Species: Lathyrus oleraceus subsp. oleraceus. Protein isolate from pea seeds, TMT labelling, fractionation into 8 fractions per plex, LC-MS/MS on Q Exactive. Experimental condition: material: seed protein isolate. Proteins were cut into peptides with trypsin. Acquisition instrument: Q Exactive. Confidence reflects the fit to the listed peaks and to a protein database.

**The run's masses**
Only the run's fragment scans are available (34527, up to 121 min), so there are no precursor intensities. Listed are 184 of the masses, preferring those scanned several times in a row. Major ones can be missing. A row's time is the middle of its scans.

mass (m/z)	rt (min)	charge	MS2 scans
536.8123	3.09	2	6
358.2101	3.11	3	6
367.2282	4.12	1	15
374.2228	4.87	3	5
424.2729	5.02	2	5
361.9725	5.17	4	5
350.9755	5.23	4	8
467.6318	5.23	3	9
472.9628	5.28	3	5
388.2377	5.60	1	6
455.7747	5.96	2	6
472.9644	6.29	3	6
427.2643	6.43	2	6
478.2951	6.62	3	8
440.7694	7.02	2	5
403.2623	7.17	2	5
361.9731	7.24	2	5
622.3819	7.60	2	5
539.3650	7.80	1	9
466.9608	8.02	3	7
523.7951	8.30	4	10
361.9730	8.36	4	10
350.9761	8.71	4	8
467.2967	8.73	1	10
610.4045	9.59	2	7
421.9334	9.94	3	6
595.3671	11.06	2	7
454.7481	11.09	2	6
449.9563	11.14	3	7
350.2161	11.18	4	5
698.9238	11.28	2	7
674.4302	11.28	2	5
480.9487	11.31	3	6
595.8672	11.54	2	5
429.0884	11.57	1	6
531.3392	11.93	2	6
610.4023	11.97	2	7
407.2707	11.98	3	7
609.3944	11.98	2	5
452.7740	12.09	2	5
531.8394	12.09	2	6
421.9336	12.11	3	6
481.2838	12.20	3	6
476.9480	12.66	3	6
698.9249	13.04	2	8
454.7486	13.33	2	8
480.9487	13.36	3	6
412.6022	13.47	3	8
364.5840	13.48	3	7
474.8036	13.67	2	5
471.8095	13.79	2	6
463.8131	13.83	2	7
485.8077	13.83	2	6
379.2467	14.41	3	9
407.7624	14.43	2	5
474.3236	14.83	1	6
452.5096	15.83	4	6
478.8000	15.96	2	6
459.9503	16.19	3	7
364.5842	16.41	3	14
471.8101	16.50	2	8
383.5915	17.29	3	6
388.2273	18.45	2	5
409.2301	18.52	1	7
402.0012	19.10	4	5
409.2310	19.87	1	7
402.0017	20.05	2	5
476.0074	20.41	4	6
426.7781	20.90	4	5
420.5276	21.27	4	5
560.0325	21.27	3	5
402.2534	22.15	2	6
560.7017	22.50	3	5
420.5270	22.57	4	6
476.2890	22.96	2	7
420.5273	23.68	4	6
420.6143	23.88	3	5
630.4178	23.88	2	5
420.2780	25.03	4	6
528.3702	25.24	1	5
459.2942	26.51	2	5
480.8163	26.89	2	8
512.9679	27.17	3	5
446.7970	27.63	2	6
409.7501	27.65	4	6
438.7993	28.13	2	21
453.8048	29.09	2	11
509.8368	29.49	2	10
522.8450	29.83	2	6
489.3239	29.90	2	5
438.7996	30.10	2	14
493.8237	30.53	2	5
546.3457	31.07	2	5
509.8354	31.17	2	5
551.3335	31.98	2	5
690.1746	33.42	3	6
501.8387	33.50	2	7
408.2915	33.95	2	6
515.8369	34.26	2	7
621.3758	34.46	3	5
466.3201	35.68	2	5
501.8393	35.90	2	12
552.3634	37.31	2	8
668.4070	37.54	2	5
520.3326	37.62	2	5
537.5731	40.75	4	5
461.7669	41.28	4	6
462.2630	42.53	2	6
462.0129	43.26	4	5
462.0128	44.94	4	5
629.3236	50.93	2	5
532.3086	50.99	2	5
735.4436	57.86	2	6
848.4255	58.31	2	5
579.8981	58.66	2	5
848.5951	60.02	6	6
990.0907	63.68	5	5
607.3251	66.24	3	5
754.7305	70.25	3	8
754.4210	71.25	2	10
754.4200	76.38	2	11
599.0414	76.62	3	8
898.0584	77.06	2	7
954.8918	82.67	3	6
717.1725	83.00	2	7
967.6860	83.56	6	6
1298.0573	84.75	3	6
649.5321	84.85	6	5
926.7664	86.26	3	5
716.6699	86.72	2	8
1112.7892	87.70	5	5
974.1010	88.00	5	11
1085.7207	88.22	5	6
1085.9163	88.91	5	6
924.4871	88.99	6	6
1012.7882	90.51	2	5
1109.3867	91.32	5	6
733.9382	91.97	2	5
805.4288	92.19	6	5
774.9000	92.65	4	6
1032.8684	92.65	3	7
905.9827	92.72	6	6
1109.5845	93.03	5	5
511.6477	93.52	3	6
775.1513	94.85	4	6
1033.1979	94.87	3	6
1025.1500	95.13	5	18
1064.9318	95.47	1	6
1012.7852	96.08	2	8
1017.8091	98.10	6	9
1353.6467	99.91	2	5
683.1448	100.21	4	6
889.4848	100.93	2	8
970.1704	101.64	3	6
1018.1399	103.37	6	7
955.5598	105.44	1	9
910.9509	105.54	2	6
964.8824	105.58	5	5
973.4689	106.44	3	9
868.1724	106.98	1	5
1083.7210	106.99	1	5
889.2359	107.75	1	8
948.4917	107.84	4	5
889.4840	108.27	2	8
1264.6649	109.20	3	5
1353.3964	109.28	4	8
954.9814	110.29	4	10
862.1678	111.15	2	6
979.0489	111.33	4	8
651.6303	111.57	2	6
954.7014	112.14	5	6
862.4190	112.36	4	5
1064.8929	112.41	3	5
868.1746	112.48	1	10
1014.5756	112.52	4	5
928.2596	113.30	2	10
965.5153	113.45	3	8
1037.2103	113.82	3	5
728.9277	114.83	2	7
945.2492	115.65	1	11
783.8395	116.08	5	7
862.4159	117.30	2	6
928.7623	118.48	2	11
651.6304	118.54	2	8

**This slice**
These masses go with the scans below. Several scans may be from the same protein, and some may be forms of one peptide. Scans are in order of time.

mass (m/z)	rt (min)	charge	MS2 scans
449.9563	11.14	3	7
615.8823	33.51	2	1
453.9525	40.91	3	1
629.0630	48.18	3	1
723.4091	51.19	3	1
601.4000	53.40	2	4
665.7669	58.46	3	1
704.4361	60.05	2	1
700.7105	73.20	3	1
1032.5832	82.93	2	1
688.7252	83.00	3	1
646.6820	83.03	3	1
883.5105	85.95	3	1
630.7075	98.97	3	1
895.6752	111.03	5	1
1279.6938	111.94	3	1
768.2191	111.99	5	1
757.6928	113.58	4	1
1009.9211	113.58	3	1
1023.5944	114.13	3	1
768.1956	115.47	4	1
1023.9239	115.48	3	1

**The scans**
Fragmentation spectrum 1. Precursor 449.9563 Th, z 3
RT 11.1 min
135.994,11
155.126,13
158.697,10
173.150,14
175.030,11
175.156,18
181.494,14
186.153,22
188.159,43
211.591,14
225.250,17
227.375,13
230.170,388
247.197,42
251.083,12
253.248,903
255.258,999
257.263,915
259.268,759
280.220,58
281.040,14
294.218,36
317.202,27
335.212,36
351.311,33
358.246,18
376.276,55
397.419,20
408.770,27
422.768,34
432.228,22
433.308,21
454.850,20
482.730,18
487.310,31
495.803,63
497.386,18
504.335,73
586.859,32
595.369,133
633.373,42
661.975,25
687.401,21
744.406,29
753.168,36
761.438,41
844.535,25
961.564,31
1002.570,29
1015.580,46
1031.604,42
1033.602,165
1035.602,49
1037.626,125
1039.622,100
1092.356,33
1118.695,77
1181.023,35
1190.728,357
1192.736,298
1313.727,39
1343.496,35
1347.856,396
Annotated peaks: no ion series assigned
ID: no reliable match

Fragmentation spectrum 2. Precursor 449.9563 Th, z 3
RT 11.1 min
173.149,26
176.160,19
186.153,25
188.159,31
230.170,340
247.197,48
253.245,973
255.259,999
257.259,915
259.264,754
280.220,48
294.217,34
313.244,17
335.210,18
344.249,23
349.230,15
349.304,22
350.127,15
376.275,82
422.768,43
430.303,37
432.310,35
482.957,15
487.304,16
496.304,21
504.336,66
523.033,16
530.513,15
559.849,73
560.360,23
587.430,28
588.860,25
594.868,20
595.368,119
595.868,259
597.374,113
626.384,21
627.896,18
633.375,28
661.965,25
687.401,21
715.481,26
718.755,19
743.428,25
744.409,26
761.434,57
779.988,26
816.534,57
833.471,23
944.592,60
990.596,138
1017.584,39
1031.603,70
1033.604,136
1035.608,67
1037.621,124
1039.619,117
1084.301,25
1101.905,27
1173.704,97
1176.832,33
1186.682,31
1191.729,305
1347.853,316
Annotated peaks: no ion series assigned
ID: unknown

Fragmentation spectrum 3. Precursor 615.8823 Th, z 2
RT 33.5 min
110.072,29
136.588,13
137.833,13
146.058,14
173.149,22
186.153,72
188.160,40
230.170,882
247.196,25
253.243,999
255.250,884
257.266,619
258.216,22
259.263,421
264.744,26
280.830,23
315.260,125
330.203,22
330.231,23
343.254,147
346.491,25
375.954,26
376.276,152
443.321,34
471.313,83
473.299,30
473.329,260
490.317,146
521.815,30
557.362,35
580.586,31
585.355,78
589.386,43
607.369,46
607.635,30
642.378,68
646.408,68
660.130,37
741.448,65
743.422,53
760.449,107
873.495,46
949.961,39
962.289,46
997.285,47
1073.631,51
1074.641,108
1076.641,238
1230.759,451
Annotated peaks:
mz,ion
230.170,tag ion
315.260,a1
343.254,b1
376.276,y1
443.321,a2
471.313,b2
490.317,y2
557.362,a3
585.355,b3
589.386,y3
607.369,parent-NH3++
642.378,b4
646.408,y4
741.448,b5
743.422,y5-NH3
760.449,y5
1230.759,parent
ID: (tmt)-LQNGVNK(tmt) (99%)

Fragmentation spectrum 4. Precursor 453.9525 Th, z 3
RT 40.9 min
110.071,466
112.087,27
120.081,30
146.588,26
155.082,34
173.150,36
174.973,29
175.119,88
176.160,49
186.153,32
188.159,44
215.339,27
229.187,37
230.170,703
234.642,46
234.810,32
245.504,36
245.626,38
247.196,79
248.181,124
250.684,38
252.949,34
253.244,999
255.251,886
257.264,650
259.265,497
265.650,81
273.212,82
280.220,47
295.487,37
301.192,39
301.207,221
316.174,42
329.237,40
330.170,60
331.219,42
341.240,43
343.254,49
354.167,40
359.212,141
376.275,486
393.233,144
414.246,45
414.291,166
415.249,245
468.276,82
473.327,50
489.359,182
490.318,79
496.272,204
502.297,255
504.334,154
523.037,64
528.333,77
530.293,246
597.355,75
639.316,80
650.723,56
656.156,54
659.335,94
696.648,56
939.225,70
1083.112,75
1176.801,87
Annotated peaks:
mz,ion
110.071,H immonium
230.170,tag ion
265.650,b2++
330.170,b3++
376.275,y1
393.233,b1
489.359,y2
502.297,a2
530.293,b2
659.335,b3
ID: (tmt)-YHEVLLK(tmt) (75%)

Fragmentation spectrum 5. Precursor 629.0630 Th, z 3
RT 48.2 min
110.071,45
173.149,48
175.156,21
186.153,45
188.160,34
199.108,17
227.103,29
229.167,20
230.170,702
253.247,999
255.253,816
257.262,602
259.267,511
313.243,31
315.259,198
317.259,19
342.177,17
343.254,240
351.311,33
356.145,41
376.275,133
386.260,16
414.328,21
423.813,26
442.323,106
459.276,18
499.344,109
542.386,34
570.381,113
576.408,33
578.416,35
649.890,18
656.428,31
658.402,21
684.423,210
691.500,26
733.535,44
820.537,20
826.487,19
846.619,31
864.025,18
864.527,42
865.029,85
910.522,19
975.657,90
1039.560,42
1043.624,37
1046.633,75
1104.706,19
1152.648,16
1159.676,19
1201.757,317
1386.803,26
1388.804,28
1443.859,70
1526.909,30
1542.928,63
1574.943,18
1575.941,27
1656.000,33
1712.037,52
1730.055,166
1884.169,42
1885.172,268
Annotated peaks:
mz,ion
230.170,tag ion
315.259,a1
342.177,internal VGAN
343.254,b1
356.145,internal PEE
376.275,y1
414.328,a2
423.813,y3++
442.323,b2
499.344,b3
542.386,a4
570.381,b4
649.890,y7-NH3++
656.428,a5
658.402,y7++
684.423,b5
733.535,y2
826.487,internal PEELK(tmt)
846.619,y3
910.522,b7
975.657,y4
1039.560,b8
1104.706,y5
1152.648,b9
1201.757,y6
1443.859,y9
1542.928,y10
1885.172,parent
ID: (tmt)-IVGANPEELK(tmt)K(tmt) (99%)

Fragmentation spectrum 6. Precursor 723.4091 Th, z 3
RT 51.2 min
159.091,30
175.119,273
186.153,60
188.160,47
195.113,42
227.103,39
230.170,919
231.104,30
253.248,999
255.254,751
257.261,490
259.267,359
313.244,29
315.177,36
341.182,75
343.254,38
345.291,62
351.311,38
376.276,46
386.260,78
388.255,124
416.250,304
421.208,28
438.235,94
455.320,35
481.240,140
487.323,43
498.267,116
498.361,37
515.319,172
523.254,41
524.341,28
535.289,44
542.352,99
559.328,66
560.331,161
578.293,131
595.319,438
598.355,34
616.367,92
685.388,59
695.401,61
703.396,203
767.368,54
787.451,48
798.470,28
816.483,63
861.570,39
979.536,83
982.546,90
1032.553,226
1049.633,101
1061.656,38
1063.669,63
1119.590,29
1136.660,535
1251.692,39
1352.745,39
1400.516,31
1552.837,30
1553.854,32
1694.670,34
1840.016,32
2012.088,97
Annotated peaks:
mz,ion
159.091,W immonium
175.119,y1
230.170,tag ion
388.255,a1
416.250,b1
421.208,internal PPPE
481.240,y4-NH3
487.323,a2
498.267,y4
515.319,b2
524.341,internal SPK(tmt)-H2O
542.352,internal SPK(tmt)
578.293,y5-NH3
595.319,y5
598.355,b3-H2O
616.367,b3
685.388,b4-H2O
703.396,b4
787.451,b10++
798.470,b5-H2O
816.483,b5
1032.553,b7
1049.633,y7
1119.590,b8
1136.660,y8
1251.692,y9
1352.745,y10
1552.837,y12
ID: (tmt)-WVTSITDSPK(tmt)PPPER (99%)

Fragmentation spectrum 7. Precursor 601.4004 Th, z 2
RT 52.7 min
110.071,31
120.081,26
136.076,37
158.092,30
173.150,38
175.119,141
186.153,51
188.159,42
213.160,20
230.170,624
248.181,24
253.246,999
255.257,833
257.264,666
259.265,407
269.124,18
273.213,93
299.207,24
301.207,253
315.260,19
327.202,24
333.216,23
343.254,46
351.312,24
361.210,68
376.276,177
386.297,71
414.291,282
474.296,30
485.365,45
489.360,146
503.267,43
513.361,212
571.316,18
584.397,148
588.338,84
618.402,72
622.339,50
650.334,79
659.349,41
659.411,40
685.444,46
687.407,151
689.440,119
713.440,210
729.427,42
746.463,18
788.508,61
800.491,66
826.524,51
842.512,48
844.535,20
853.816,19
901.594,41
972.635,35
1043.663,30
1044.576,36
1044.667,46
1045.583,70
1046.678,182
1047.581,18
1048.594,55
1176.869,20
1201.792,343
Annotated peaks:
mz,ion
230.170,tag ion
273.213,a1
301.207,b1
376.276,y1
386.297,a2
414.291,b2
485.365,a3
489.360,y2
513.361,b3
584.397,b4
618.402,y3
685.444,a5
689.440,y4
713.440,b5
788.508,y5
826.524,b6
901.594,y6
1201.792,parent
ID: (tmt)-ALVAELK(tmt) (99%)
Looks chimeric with: (tmt)-MIGGVLVER, 2+, precursor 601.86. Ions: y1 175.119, b2 474.296, b4 588.338, b5 687.407, y7 729.427, b6 800.491, y8 842.512

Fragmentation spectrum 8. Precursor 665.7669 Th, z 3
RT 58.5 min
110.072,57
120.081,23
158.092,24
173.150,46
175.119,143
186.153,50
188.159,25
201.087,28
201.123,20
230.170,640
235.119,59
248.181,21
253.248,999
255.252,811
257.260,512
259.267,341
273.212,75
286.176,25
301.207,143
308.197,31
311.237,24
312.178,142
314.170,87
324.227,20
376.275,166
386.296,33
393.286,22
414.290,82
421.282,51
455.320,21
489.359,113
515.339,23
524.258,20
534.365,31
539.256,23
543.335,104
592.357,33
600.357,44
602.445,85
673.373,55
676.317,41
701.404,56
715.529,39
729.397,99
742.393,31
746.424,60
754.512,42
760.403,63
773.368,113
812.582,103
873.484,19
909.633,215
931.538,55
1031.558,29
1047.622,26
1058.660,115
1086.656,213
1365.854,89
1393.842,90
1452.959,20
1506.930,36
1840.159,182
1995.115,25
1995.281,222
Annotated peaks:
mz,ion
230.170,tag ion
273.212,a1
301.207,b1
308.197,internal PPL
324.227,internal PLL
376.275,y1
386.296,a2
414.290,b2
421.282,internal PPLL
455.320,y6++
489.359,y2
515.339,a3
534.365,internal PPLLL
543.335,b3
592.357,b7++
600.357,b4
602.445,y3
673.373,internal EGEK(tmt)
701.404,a5
715.529,y4
729.397,b5
812.582,y5
909.633,y6
1058.660,a6
1086.656,b6
1365.854,a9
1393.842,b9
1452.959,y9
1506.930,b10
1995.281,parent
ID: (tmt)-AIEGEK(tmt)PPLLLK(tmt) (99%)

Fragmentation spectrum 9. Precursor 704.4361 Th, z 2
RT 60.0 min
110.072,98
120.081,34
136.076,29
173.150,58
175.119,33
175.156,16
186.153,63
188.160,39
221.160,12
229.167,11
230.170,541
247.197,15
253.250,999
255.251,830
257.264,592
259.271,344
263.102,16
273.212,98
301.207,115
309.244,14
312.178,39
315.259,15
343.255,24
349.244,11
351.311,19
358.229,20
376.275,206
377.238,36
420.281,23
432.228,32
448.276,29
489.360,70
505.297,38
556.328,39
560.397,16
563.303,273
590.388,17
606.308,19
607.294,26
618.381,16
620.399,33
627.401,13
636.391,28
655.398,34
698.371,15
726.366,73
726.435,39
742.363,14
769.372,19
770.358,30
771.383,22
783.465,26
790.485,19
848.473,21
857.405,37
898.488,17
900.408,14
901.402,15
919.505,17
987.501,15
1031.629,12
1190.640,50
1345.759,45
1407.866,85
Annotated peaks:
mz,ion
120.081,F immonium
230.170,tag ion
349.244,a1
376.275,y1
377.238,b1
489.360,y2
505.297,b2
560.397,y3
590.388,a3
618.381,b3
790.485,y5
848.473,b5
919.505,b6
1031.629,y7
1407.866,parent
ID: (tmt)-FQITEALK(tmt) (90%)

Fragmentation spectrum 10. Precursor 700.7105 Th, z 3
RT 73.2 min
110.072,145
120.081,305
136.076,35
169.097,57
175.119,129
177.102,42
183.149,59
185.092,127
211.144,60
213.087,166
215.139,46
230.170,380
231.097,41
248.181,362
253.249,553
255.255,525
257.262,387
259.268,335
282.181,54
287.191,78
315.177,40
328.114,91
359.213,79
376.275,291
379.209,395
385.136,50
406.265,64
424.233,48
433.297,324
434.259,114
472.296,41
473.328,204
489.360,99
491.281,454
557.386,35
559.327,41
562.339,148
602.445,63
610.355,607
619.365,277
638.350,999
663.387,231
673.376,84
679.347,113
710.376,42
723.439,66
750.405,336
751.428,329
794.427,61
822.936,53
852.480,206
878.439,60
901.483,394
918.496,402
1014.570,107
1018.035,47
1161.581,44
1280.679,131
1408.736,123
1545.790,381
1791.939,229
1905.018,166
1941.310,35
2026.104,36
Annotated peaks:
mz,ion
120.081,F immonium
230.170,tag ion
282.181,internal PAL
359.213,b1
376.275,y1
433.297,y2
472.296,b2
562.339,y3
619.365,b3
663.387,y4
750.405,b4
794.427,y5
918.496,b6
ID: (tmt)-EIFMPALSSTMTEGK(tmt) (99%)

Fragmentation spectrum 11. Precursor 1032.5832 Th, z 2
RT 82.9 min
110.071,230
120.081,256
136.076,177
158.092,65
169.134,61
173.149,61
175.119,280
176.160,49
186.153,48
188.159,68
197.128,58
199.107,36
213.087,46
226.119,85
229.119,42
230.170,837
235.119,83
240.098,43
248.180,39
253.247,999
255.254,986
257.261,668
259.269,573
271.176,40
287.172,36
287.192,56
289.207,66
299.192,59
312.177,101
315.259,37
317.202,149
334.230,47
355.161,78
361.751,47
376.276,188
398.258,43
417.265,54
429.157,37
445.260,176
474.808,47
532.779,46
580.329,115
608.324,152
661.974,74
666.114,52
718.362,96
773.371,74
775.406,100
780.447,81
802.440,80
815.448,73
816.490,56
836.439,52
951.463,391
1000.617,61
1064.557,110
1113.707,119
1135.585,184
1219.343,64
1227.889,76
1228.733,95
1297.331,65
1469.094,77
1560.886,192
Annotated peaks:
mz,ion
136.076,Y immonium
158.092,y1-NH3
175.119,y1
230.170,tag ion
271.176,y2-NH3
289.207,a1
317.202,b1
417.265,a2
445.260,b2
580.329,a3
608.324,b3
816.490,y8
836.439,b5
951.463,b6
1000.617,y10
1064.557,b7
1113.707,y11
1135.585,b8
1228.733,y12
ID: (tmt)-SQYLDDIAILTGGTVIR (99%)

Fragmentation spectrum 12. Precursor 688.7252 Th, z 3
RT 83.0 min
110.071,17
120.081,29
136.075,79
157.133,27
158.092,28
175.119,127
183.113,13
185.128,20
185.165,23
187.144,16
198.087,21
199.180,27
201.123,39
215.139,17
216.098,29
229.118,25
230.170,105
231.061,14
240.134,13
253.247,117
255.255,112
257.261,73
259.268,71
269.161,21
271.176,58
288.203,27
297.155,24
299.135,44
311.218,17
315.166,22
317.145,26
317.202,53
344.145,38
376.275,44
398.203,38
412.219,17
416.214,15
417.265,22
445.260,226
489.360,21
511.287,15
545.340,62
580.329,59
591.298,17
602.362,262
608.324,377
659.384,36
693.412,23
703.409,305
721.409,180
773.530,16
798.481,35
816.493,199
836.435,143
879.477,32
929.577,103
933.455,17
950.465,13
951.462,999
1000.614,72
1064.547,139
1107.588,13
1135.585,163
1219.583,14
Same neutral mass as scan 11, in a different charge state and at about the same time. Recurring here: scan 11's b3, b5, b6, b7, b8, y1, y8 and y10.
Annotated peaks:
mz,ion
136.075,Y immonium
157.133,internal IA-CO
158.092,y1-NH3
175.119,y1
183.113,internal TV-H2O
185.128,internal IA
187.144,internal LT-CO
198.087,internal TGG-H2O
201.123,internal TV
215.139,internal LT
216.098,internal TGG
229.118,internal LD
230.170,tag ion
231.061,internal DD
271.176,y2-NH3
288.203,y2
315.166,internal GGTV
317.145,internal TGGT
317.202,b1
344.145,internal LDD
417.265,a2
445.260,b2
545.340,y5
580.329,a3
591.298,b3-NH3
602.362,y6
608.324,b3
693.412,a4
703.409,y7
721.409,b4
798.481,y8-H2O
816.493,y8
836.435,b5
929.577,y9
933.455,b6-H2O
951.462,b6
1000.614,y10
1064.547,b7
1107.588,a8
1135.585,b8
ID: (tmt)-SQYLDDIAILTGGTVIR (99%)

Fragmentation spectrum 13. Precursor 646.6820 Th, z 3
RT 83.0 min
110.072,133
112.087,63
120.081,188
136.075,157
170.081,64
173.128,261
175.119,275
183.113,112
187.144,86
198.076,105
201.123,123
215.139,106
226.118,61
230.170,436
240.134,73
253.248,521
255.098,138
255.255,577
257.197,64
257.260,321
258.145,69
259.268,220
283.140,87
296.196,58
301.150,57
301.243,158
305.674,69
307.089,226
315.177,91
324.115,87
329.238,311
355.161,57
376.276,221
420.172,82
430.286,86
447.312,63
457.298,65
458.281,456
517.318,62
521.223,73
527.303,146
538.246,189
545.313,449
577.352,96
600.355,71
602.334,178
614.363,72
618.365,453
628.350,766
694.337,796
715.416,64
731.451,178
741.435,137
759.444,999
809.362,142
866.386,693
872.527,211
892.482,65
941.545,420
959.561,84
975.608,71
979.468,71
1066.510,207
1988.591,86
Annotated peaks:
mz,ion
112.087,R-NH3 immonium
173.128,internal LS-CO
175.119,y1
183.113,internal LS-H2O
187.144,internal TI-CO
201.123,internal LS
215.139,internal TI
230.170,tag ion
240.134,internal SIG-H2O
258.145,internal SIG
301.243,a1
307.089,y2-NH3
324.115,y2
329.238,b1
420.172,y3-NH3
430.286,a2
458.281,b2
517.318,a3
521.223,y4-NH3
527.303,b3-H2O
538.246,y4
545.313,b3
628.350,b4-H2O
694.337,y6
731.451,a5
741.435,b5-H2O
759.444,b5
809.362,y7
866.386,y8
872.527,b6
941.545,b7-H2O
959.561,b7
979.468,y9
1066.510,y10
ID: [+229.1629]-VESTILSIGDGVTLC[+45.9877]R (90%)

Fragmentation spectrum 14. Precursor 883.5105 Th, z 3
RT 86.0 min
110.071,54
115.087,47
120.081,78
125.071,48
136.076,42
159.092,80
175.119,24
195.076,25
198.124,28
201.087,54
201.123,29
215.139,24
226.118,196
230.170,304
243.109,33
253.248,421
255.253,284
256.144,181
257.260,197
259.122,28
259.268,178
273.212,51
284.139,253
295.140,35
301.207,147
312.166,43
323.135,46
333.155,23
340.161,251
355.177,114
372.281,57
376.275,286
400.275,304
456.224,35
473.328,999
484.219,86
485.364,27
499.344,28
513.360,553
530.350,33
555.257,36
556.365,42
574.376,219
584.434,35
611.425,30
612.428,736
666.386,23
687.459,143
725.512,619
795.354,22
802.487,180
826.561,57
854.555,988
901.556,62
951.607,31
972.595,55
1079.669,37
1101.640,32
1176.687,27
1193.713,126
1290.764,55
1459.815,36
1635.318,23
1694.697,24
Annotated peaks:
mz,ion
159.092,W immonium
198.124,internal PQ-CO
201.087,internal AE
215.139,internal IT
226.118,internal PQ
230.170,tag ion
243.109,internal QN
256.144,internal PW-CO
273.212,a1
284.139,internal PW
301.207,b1
340.161,internal PQN
355.177,internal PWA
372.281,a2
376.275,y1
400.275,b2
473.328,y2
484.219,internal PWAE
485.364,a3
513.360,b3
555.257,internal PWAEA
556.365,y3-H2O
574.376,y3
584.434,a4
612.428,b4
687.459,y4
725.512,b5
802.487,y5
826.561,a6
854.555,b6
901.556,y6
951.607,b7
972.595,y7
1079.669,b8
1101.640,y8
1176.687,b9-NH3
1193.713,b9
1290.764,b10
1459.815,b11-NH3
ID: (tmt)-AVLVLEPQNPWAEAVDITPK(tmt) (99%)

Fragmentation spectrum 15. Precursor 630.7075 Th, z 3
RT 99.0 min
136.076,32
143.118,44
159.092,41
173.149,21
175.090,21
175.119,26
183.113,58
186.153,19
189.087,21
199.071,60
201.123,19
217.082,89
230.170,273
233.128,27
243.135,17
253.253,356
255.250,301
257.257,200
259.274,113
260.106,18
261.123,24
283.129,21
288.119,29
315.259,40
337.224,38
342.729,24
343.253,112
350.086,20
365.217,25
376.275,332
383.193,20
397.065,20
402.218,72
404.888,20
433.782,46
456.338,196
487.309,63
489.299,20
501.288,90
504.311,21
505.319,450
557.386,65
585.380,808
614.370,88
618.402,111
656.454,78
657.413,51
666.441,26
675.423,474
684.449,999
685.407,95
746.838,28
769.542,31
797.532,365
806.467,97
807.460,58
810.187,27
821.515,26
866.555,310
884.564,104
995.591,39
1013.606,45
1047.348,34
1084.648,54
Annotated peaks:
mz,ion
183.113,internal LS-H2O
189.087,internal SE-CO
199.071,internal SE-H2O
201.123,internal LS
217.082,internal SE
230.170,tag ion
243.135,internal LE
260.106,internal AMG
288.119,internal SEA
315.259,a1
343.253,b1
376.275,y1
456.338,b2
487.309,y2-H2O
505.319,y2
557.386,a3
585.380,b3
618.402,y3
656.454,a4
657.413,y4-H2O
666.441,b4-H2O
675.423,y4
684.449,b4
769.542,a5
797.532,b5
806.467,y5
866.555,b6-H2O
884.564,b6
995.591,b7-H2O
1013.606,b7
1084.648,b8
ID: (tmt)-LLEVLSEAMGLEK(tmt) (99%)

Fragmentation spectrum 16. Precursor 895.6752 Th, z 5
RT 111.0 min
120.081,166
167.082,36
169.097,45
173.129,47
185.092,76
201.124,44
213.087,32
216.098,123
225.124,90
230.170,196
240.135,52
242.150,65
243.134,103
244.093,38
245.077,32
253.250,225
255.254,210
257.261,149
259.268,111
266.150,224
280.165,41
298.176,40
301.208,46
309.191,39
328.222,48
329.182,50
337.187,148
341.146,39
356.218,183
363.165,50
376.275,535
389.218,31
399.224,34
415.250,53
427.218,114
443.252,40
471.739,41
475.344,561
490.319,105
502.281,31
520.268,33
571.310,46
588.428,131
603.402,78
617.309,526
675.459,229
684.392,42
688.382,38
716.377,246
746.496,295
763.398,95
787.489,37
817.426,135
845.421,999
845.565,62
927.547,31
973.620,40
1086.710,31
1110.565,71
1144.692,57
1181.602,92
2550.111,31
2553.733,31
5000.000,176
Annotated peaks:
mz,ion
120.081,F immonium
167.082,internal PS-H2O
169.097,internal PA
173.129,internal SI-CO
185.092,internal PS
201.124,internal SI
216.098,internal SQ
225.124,internal IE-H2O
230.170,tag ion
240.135,internal PAA
242.150,internal IQ
243.134,internal IE
244.093,internal EN
266.150,internal PPA
280.165,internal PSI-H2O
298.176,internal PSI
301.208,b1
329.182,internal ISQ
337.187,internal PPAA
363.165,internal SQF
376.275,y1
389.218,internal FIQ
415.250,b2
427.218,internal PSIE
475.344,y2
502.281,b3
571.310,internal PSSSVL
588.428,y3
617.309,b4
675.459,y4
688.382,a5
716.377,b5
746.496,y5
817.426,a6
845.421,b6
845.565,y6
973.620,y7
1086.710,y8
1110.565,b9
1181.602,b10
ID: (tmt)-ANSDVEPPAAPSIEPSSSVLENEESISQFFIQVASLVK(tmt) (90%)

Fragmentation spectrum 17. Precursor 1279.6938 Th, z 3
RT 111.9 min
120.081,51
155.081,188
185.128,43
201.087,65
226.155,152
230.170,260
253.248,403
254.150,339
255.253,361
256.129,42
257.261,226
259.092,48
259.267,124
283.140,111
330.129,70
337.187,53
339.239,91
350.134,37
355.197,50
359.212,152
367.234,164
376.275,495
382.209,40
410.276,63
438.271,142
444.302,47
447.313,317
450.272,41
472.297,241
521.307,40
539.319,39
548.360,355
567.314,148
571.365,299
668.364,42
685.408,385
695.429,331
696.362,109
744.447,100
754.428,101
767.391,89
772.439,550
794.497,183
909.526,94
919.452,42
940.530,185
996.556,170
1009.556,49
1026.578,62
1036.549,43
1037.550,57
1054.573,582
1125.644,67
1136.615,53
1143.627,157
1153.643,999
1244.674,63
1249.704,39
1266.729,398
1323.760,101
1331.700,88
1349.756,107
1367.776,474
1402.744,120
Annotated peaks:
mz,ion
120.081,F immonium
155.081,internal PG
185.128,internal LA
201.087,internal AE
230.170,tag ion
254.150,internal PGV
256.129,internal SPA
259.092,internal EE
283.140,internal PAN
330.129,internal AEE
350.134,internal FSD
355.197,internal TPGV
359.212,b1
367.234,internal PGVL
376.275,y1
382.209,internal PANV
438.271,internal PGVLA
444.302,a2
447.313,y2
472.297,b2
548.360,y3
567.314,internal PGVLAE
571.365,b3
685.408,b4
695.429,y4
744.447,a5
754.428,b5-H2O
772.439,b5
794.497,y5
909.526,y6
940.530,b7
996.556,y7
1026.578,a8
1037.550,b8-NH3
1054.573,b8
1125.644,a9
1136.615,b9-NH3
1143.627,y8
1153.643,b9
1244.674,y9
1249.704,b10-NH3
1266.729,b10
1331.700,y10
1349.756,b11-H2O
1367.776,b11
1402.744,y11
ID: (tmt)-ELVNSPANVLTPGVLAEEASTIASTFSDVFTAK(tmt) (99%)

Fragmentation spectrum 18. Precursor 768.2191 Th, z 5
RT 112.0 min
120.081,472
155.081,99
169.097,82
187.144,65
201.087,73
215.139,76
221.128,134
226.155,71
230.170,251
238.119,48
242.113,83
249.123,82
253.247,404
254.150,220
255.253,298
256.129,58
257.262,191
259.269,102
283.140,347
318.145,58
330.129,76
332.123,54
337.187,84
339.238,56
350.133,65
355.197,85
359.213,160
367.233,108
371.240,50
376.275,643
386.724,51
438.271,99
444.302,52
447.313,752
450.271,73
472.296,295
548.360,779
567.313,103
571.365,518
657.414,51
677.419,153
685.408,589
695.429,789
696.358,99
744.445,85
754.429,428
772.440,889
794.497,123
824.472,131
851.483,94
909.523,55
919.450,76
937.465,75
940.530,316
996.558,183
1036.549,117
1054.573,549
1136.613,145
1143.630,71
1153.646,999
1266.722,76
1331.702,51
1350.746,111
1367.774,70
The same neutral mass as scan 17, at another charge and at about the same time. The peaks in common include scan 17's y2, y3, y4, y5, y6, y7, y8 and y10.
Annotated peaks:
mz,ion
120.081,F immonium
155.081,internal PG
169.097,internal PA
187.144,internal LT-CO
201.087,internal AE
215.139,internal LT
221.128,internal TF-CO
230.170,tag ion
238.119,internal SPA-H2O
249.123,internal TF
254.150,internal PGV
256.129,internal SPA
283.140,internal PAN
330.129,internal AEE
332.123,internal FSD-H2O
350.133,internal FSD
355.197,internal TPGV
359.213,b1
367.233,internal PGVL
376.275,y1
438.271,internal PGVLA
444.302,a2
447.313,y2
472.296,b2
548.360,y3
567.313,internal PGVLAE
571.365,b3
657.414,a4
677.419,y4-H2O
685.408,b4
695.429,y4
744.445,a5
754.429,b5-H2O
772.440,b5
794.497,y5
851.483,b6-H2O
909.523,y6
940.530,b7
996.558,y7
1054.573,b8
1136.613,b9-NH3
1143.630,y8
1153.646,b9
1266.722,b10
1331.702,y10
1350.746,b11-NH3
1367.774,b11
ID: (tmt)-ELVNSPANVLTPGVLAEEASTIASTFSDVFTAK(tmt) (99%)

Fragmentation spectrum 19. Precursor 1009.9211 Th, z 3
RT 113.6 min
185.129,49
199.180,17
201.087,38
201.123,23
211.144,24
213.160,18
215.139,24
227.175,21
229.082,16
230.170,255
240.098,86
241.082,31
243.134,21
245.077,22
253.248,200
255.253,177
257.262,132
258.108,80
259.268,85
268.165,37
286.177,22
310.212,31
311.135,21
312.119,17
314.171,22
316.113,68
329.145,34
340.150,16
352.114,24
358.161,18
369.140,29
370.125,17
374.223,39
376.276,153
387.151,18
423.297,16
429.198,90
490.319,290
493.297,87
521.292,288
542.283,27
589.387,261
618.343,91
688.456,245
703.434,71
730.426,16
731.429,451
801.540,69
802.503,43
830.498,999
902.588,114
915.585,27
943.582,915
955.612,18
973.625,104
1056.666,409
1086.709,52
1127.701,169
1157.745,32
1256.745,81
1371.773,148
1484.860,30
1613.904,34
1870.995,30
Annotated peaks:
mz,ion
185.129,internal IA
199.180,internal II-CO
201.087,internal AE
211.144,internal PI
213.160,internal IV
215.139,internal TL
227.175,internal II
230.170,tag ion
240.098,internal EQ-H2O
243.134,internal IE
245.077,internal ED
258.108,internal EQ
268.165,internal LAT-H2O
286.177,internal LAT
310.212,internal PIV
311.135,internal QEA-H2O
314.171,internal IAE
316.113,internal AED
329.145,internal QEA
340.150,internal EDI-H2O
358.161,internal EDI
369.140,internal EQE-H2O
374.223,b2
376.276,y1
387.151,internal EQE
423.297,internal PIVI
429.198,internal IAED
490.319,y2
493.297,a3
521.292,b3
589.387,y3
618.343,b4
688.456,y4
703.434,a5
731.429,b5
801.540,y5
802.503,a6
830.498,b6
902.588,y6
915.585,a7
943.582,b7
955.612,y7-H2O
973.625,y7
1056.666,b8
1086.709,y8
1127.701,b9
1157.745,y9
1256.745,b10
1371.773,b11
1484.860,b12
1613.904,b13
1870.995,b15
ID: (tmt)-SGFPIVIIAEDIEQEALATLVVNK(tmt) (99%)

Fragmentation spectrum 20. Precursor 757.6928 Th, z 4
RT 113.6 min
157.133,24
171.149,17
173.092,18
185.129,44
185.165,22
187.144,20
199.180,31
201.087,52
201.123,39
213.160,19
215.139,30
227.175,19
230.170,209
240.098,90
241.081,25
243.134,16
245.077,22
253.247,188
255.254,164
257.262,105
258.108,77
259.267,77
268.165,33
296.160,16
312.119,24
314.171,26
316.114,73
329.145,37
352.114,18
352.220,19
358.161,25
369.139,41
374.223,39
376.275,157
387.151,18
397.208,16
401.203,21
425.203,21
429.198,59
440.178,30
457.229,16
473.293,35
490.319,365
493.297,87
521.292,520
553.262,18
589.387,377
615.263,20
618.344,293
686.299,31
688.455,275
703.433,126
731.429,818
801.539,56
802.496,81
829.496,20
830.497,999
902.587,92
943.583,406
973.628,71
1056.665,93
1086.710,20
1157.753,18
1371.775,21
Same neutral mass as scan 19, at another charge and at about the same time. Recurring here: that scan's y2, y3, y4, y5, y6, y7, y8 and y9.
Annotated peaks:
mz,ion
157.133,internal IA-CO
173.092,internal AT
185.129,internal IA
185.165,internal IV-CO
187.144,internal TL-CO
199.180,internal II-CO
201.087,internal AE
213.160,internal IV
215.139,internal TL
227.175,internal II
230.170,tag ion
240.098,internal EQ-H2O
243.134,internal IE
245.077,internal ED
258.108,internal EQ
296.160,internal IAE-H2O
314.171,internal IAE
316.114,internal AED
329.145,internal QEA
358.161,internal EDI
369.139,internal EQE-H2O
374.223,b2
376.275,y1
387.151,internal EQE
429.198,internal IAED
473.293,y2-NH3
490.319,y2
493.297,a3
521.292,b3
589.387,y3
618.344,b4
688.455,y4
703.433,a5
731.429,b5
801.539,y5
830.497,b6
902.587,y6
943.583,b7
973.628,y7
1056.665,b8
1086.710,y8
1157.753,y9
1371.775,b11
ID: (tmt)-SGFPIVIIAEDIEQEALATLVVNK(tmt) (99%)

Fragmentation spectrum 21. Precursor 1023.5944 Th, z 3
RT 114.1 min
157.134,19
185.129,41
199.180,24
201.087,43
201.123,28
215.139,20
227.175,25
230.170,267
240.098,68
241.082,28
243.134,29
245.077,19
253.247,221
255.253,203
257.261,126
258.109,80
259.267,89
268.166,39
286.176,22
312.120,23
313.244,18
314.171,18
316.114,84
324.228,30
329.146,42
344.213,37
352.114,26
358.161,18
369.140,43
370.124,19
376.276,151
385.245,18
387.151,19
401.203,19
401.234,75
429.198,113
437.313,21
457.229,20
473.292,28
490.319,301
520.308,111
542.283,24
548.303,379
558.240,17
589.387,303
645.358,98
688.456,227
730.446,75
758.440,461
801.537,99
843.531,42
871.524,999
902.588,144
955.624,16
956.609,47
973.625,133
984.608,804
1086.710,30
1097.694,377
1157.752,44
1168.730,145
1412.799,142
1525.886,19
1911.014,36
Annotated peaks:
mz,ion
157.134,internal IA-CO
185.129,internal IA
199.180,internal IL-CO
201.087,internal AE
215.139,internal TL
227.175,internal IL
230.170,tag ion
240.098,internal EQ-H2O
243.134,internal IE
245.077,internal ED
258.109,internal EQ
268.166,internal LAT-H2O
286.176,internal LAT
314.171,internal IAE
316.114,internal AED
324.228,internal PIL
329.146,internal QEA
344.213,b1
358.161,internal EDI
369.140,internal EQE-H2O
376.276,y1
385.245,internal ATLV
387.151,internal EQE
401.234,b2
429.198,internal IAED
437.313,internal PILI
473.292,y2-NH3
490.319,y2
520.308,a3
548.303,b3
589.387,y3
645.358,b4
688.456,y4
730.446,a5
758.440,b5
801.537,y5
843.531,a6
871.524,b6
902.588,y6
956.609,a7
973.625,y7
984.608,b7
1086.710,y8
1097.694,b8
1157.752,y9
1168.730,b9
1412.799,b11
1525.886,b12
ID: (tmt)-NGFPILIIAEDIEQEALATLVVNK(tmt) (99%)

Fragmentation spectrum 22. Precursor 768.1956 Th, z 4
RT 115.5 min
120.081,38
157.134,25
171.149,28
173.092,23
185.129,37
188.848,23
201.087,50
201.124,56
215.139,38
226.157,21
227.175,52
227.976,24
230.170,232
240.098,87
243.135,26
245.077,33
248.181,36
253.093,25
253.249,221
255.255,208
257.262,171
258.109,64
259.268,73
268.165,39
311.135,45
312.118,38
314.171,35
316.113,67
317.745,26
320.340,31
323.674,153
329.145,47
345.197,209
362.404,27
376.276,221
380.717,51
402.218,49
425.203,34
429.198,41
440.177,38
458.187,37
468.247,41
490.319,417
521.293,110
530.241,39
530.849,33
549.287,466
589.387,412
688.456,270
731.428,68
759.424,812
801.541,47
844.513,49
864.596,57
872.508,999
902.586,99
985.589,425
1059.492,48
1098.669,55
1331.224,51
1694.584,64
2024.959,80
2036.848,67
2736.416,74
Relative to scan 21, this peptide measures about 0.99 Da heavier. Shared peaks include scan 21's y1, y2, y3, y4, y5 and y6. Moved by the same mass: scan 21's b1 to 345.197, b2 to 402.218, b3 to 549.287, b5 to 759.424, b6 to 872.508.
Annotated peaks:
mz,ion
120.081,F immonium
157.134,internal IA-CO
173.092,internal AT
185.129,internal IA
201.087,internal AE
215.139,internal TL
227.175,internal IL
230.170,tag ion
240.098,internal EQ-H2O
243.135,internal IE
245.077,internal ED
258.109,internal EQ
311.135,internal QEA-H2O
314.171,internal IAE
316.113,internal AED
329.145,internal QEA
345.197,b1
376.276,y1
402.218,b2
429.198,internal IAED
458.187,internal EQEA
490.319,y2
521.293,a3
549.287,b3
589.387,y3
688.456,y4
731.428,a5
759.424,b5
801.541,y5
844.513,a6
872.508,b6
902.586,y6
985.589,b7
1098.669,b8
ID: (tmt)-N(deam)GFPILIIAEDIEQEALATLVVNK(tmt) (99%)

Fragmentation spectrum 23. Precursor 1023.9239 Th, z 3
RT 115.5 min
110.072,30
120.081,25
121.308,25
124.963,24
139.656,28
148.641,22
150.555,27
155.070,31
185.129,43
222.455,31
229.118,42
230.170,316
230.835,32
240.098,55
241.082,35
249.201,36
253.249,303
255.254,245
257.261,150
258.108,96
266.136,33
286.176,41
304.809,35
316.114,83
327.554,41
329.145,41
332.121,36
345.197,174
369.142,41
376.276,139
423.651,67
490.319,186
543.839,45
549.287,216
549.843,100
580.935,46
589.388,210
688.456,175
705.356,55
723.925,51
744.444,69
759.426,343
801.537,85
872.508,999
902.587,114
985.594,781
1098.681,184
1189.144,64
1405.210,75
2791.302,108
Same neutral mass as scan 22, in a different charge state and at about the same time. Recurring here: scan 22's b7, b8, y1, y2, y3, y4, y5 and y6.
Annotated peaks:
mz,ion
120.081,F immonium
185.129,internal IA
229.118,internal DI
230.170,tag ion
240.098,internal EQ-H2O
258.108,internal EQ
286.176,internal LAT
316.114,internal AED
329.145,internal QEA
345.197,b1
376.276,y1
490.319,y2
549.287,b3
589.388,y3
688.456,y4
759.426,b5
801.537,y5
872.508,b6
902.587,y6
985.594,b7
1098.681,b8
ID: (tmt)-N(deam)GFPILIIAEDIEQEALATLVVNK(tmt) (99%)

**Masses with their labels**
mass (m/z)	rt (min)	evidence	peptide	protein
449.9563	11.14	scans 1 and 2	unlabelled	-
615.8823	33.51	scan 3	(tmt)-LQNGVNK(tmt)	RuBisCO large subunit-binding protein subunit beta, chloroplastic (P08927)
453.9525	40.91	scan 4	(tmt)-YHEVLLK(tmt) (uncertain)	Caffeoyl-CoA O-methyltransferase (A0A9D4VLF8), if the peptide is right
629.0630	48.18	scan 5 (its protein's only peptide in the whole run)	(tmt)-IVGANPEELK(tmt)K(tmt)	Thioredoxin-like protein cxxs1 (A0A9D5H0M8) (rests on one peptide)
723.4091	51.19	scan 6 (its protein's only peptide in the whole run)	(tmt)-WVTSITDSPK(tmt)PPPER	Probable 6-phosphogluconolactonase (A0A9D4WRB9) (rests on one peptide)
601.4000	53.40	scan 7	(tmt)-ALVAELK(tmt)	RuBisCO large subunit-binding protein subunit beta, chloroplastic (P08927)
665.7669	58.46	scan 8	(tmt)-AIEGEK(tmt)PPLLLK(tmt)	Peptidase S9 prolyl oligopeptidase catalytic domain-containing protein (A0A9D4WX24)
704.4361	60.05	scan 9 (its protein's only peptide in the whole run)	(tmt)-FQITEALK(tmt)	Proton pump-interactor 1 (A0A9D4WZB2) (rests on one peptide)
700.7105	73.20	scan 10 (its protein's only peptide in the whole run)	(tmt)-EIFMPALSSTMTEGK(tmt)	Dihydrolipoamide acetyltransferase component of pyruvate dehydrogenase complex (A0A9D4WGX6) (rests on one peptide)
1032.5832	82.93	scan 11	(tmt)-SQYLDDIAILTGGTVIR	RuBisCO large subunit-binding protein subunit beta, chloroplastic (P08927)
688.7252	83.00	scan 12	(tmt)-SQYLDDIAILTGGTVIR	RuBisCO large subunit-binding protein subunit beta, chloroplastic (P08927)
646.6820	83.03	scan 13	[+229.1629]-VESTILSIGDGVTLC[+45.9877]R	Caffeoyl-CoA O-methyltransferase (A0A9D4VLF8)
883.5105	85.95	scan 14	(tmt)-AVLVLEPQNPWAEAVDITPK(tmt)	Peptidase S9 prolyl oligopeptidase catalytic domain-containing protein (A0A9D4WX24)
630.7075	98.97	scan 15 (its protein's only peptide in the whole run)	(tmt)-LLEVLSEAMGLEK(tmt)	Naringenin,2-oxoglutarate 3-dioxygenase (A0A9D4XGB9) (rests on one peptide)
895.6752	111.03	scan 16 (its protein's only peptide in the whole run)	(tmt)-ANSDVEPPAAPSIEPSSSVLENEESISQFFIQVASLVK(tmt)	Biotin carboxyl carrier protein of acetyl-CoA carboxylase (A0A9D5AZX0) (rests on one peptide)
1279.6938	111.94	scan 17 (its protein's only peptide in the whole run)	(tmt)-ELVNSPANVLTPGVLAEEASTIASTFSDVFTAK(tmt)	Leucine aminopeptidase 1 (A0A9D4YLM9) (rests on one peptide)
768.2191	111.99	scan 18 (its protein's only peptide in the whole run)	(tmt)-ELVNSPANVLTPGVLAEEASTIASTFSDVFTAK(tmt)	Leucine aminopeptidase 1 (A0A9D4YLM9) (rests on one peptide)
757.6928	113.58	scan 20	(tmt)-SGFPIVIIAEDIEQEALATLVVNK(tmt)	RuBisCO large subunit-binding protein subunit beta, chloroplastic (P08927)
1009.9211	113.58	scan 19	(tmt)-SGFPIVIIAEDIEQEALATLVVNK(tmt)	RuBisCO large subunit-binding protein subunit beta, chloroplastic (P08927)
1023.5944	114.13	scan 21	(tmt)-NGFPILIIAEDIEQEALATLVVNK(tmt)	a variant or close relative of RuBisCO large subunit-binding protein subunit beta, chloroplastic (P08927)
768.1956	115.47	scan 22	(tmt)-N(deam)GFPILIIAEDIEQEALATLVVNK(tmt)	a variant or close relative of RuBisCO large subunit-binding protein subunit beta, chloroplastic (P08927)
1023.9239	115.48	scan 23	(tmt)-N(deam)GFPILIIAEDIEQEALATLVVNK(tmt)	a variant or close relative of RuBisCO large subunit-binding protein subunit beta, chloroplastic (P08927)

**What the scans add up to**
- Scans 3, 7, 11, 12, 19, 20, 21, 22 and 23: 5 peptides of RuBisCO large subunit-binding protein subunit beta, chloroplastic (P08927) or of its close relatives.
- Scans 8 and 14: 2 peptides of Peptidase S9 prolyl oligopeptidase catalytic domain-containing protein (KIW84_054972, A0A9D4WX24). These scans cover residues 124-143 and 499-510 of its 743 residues.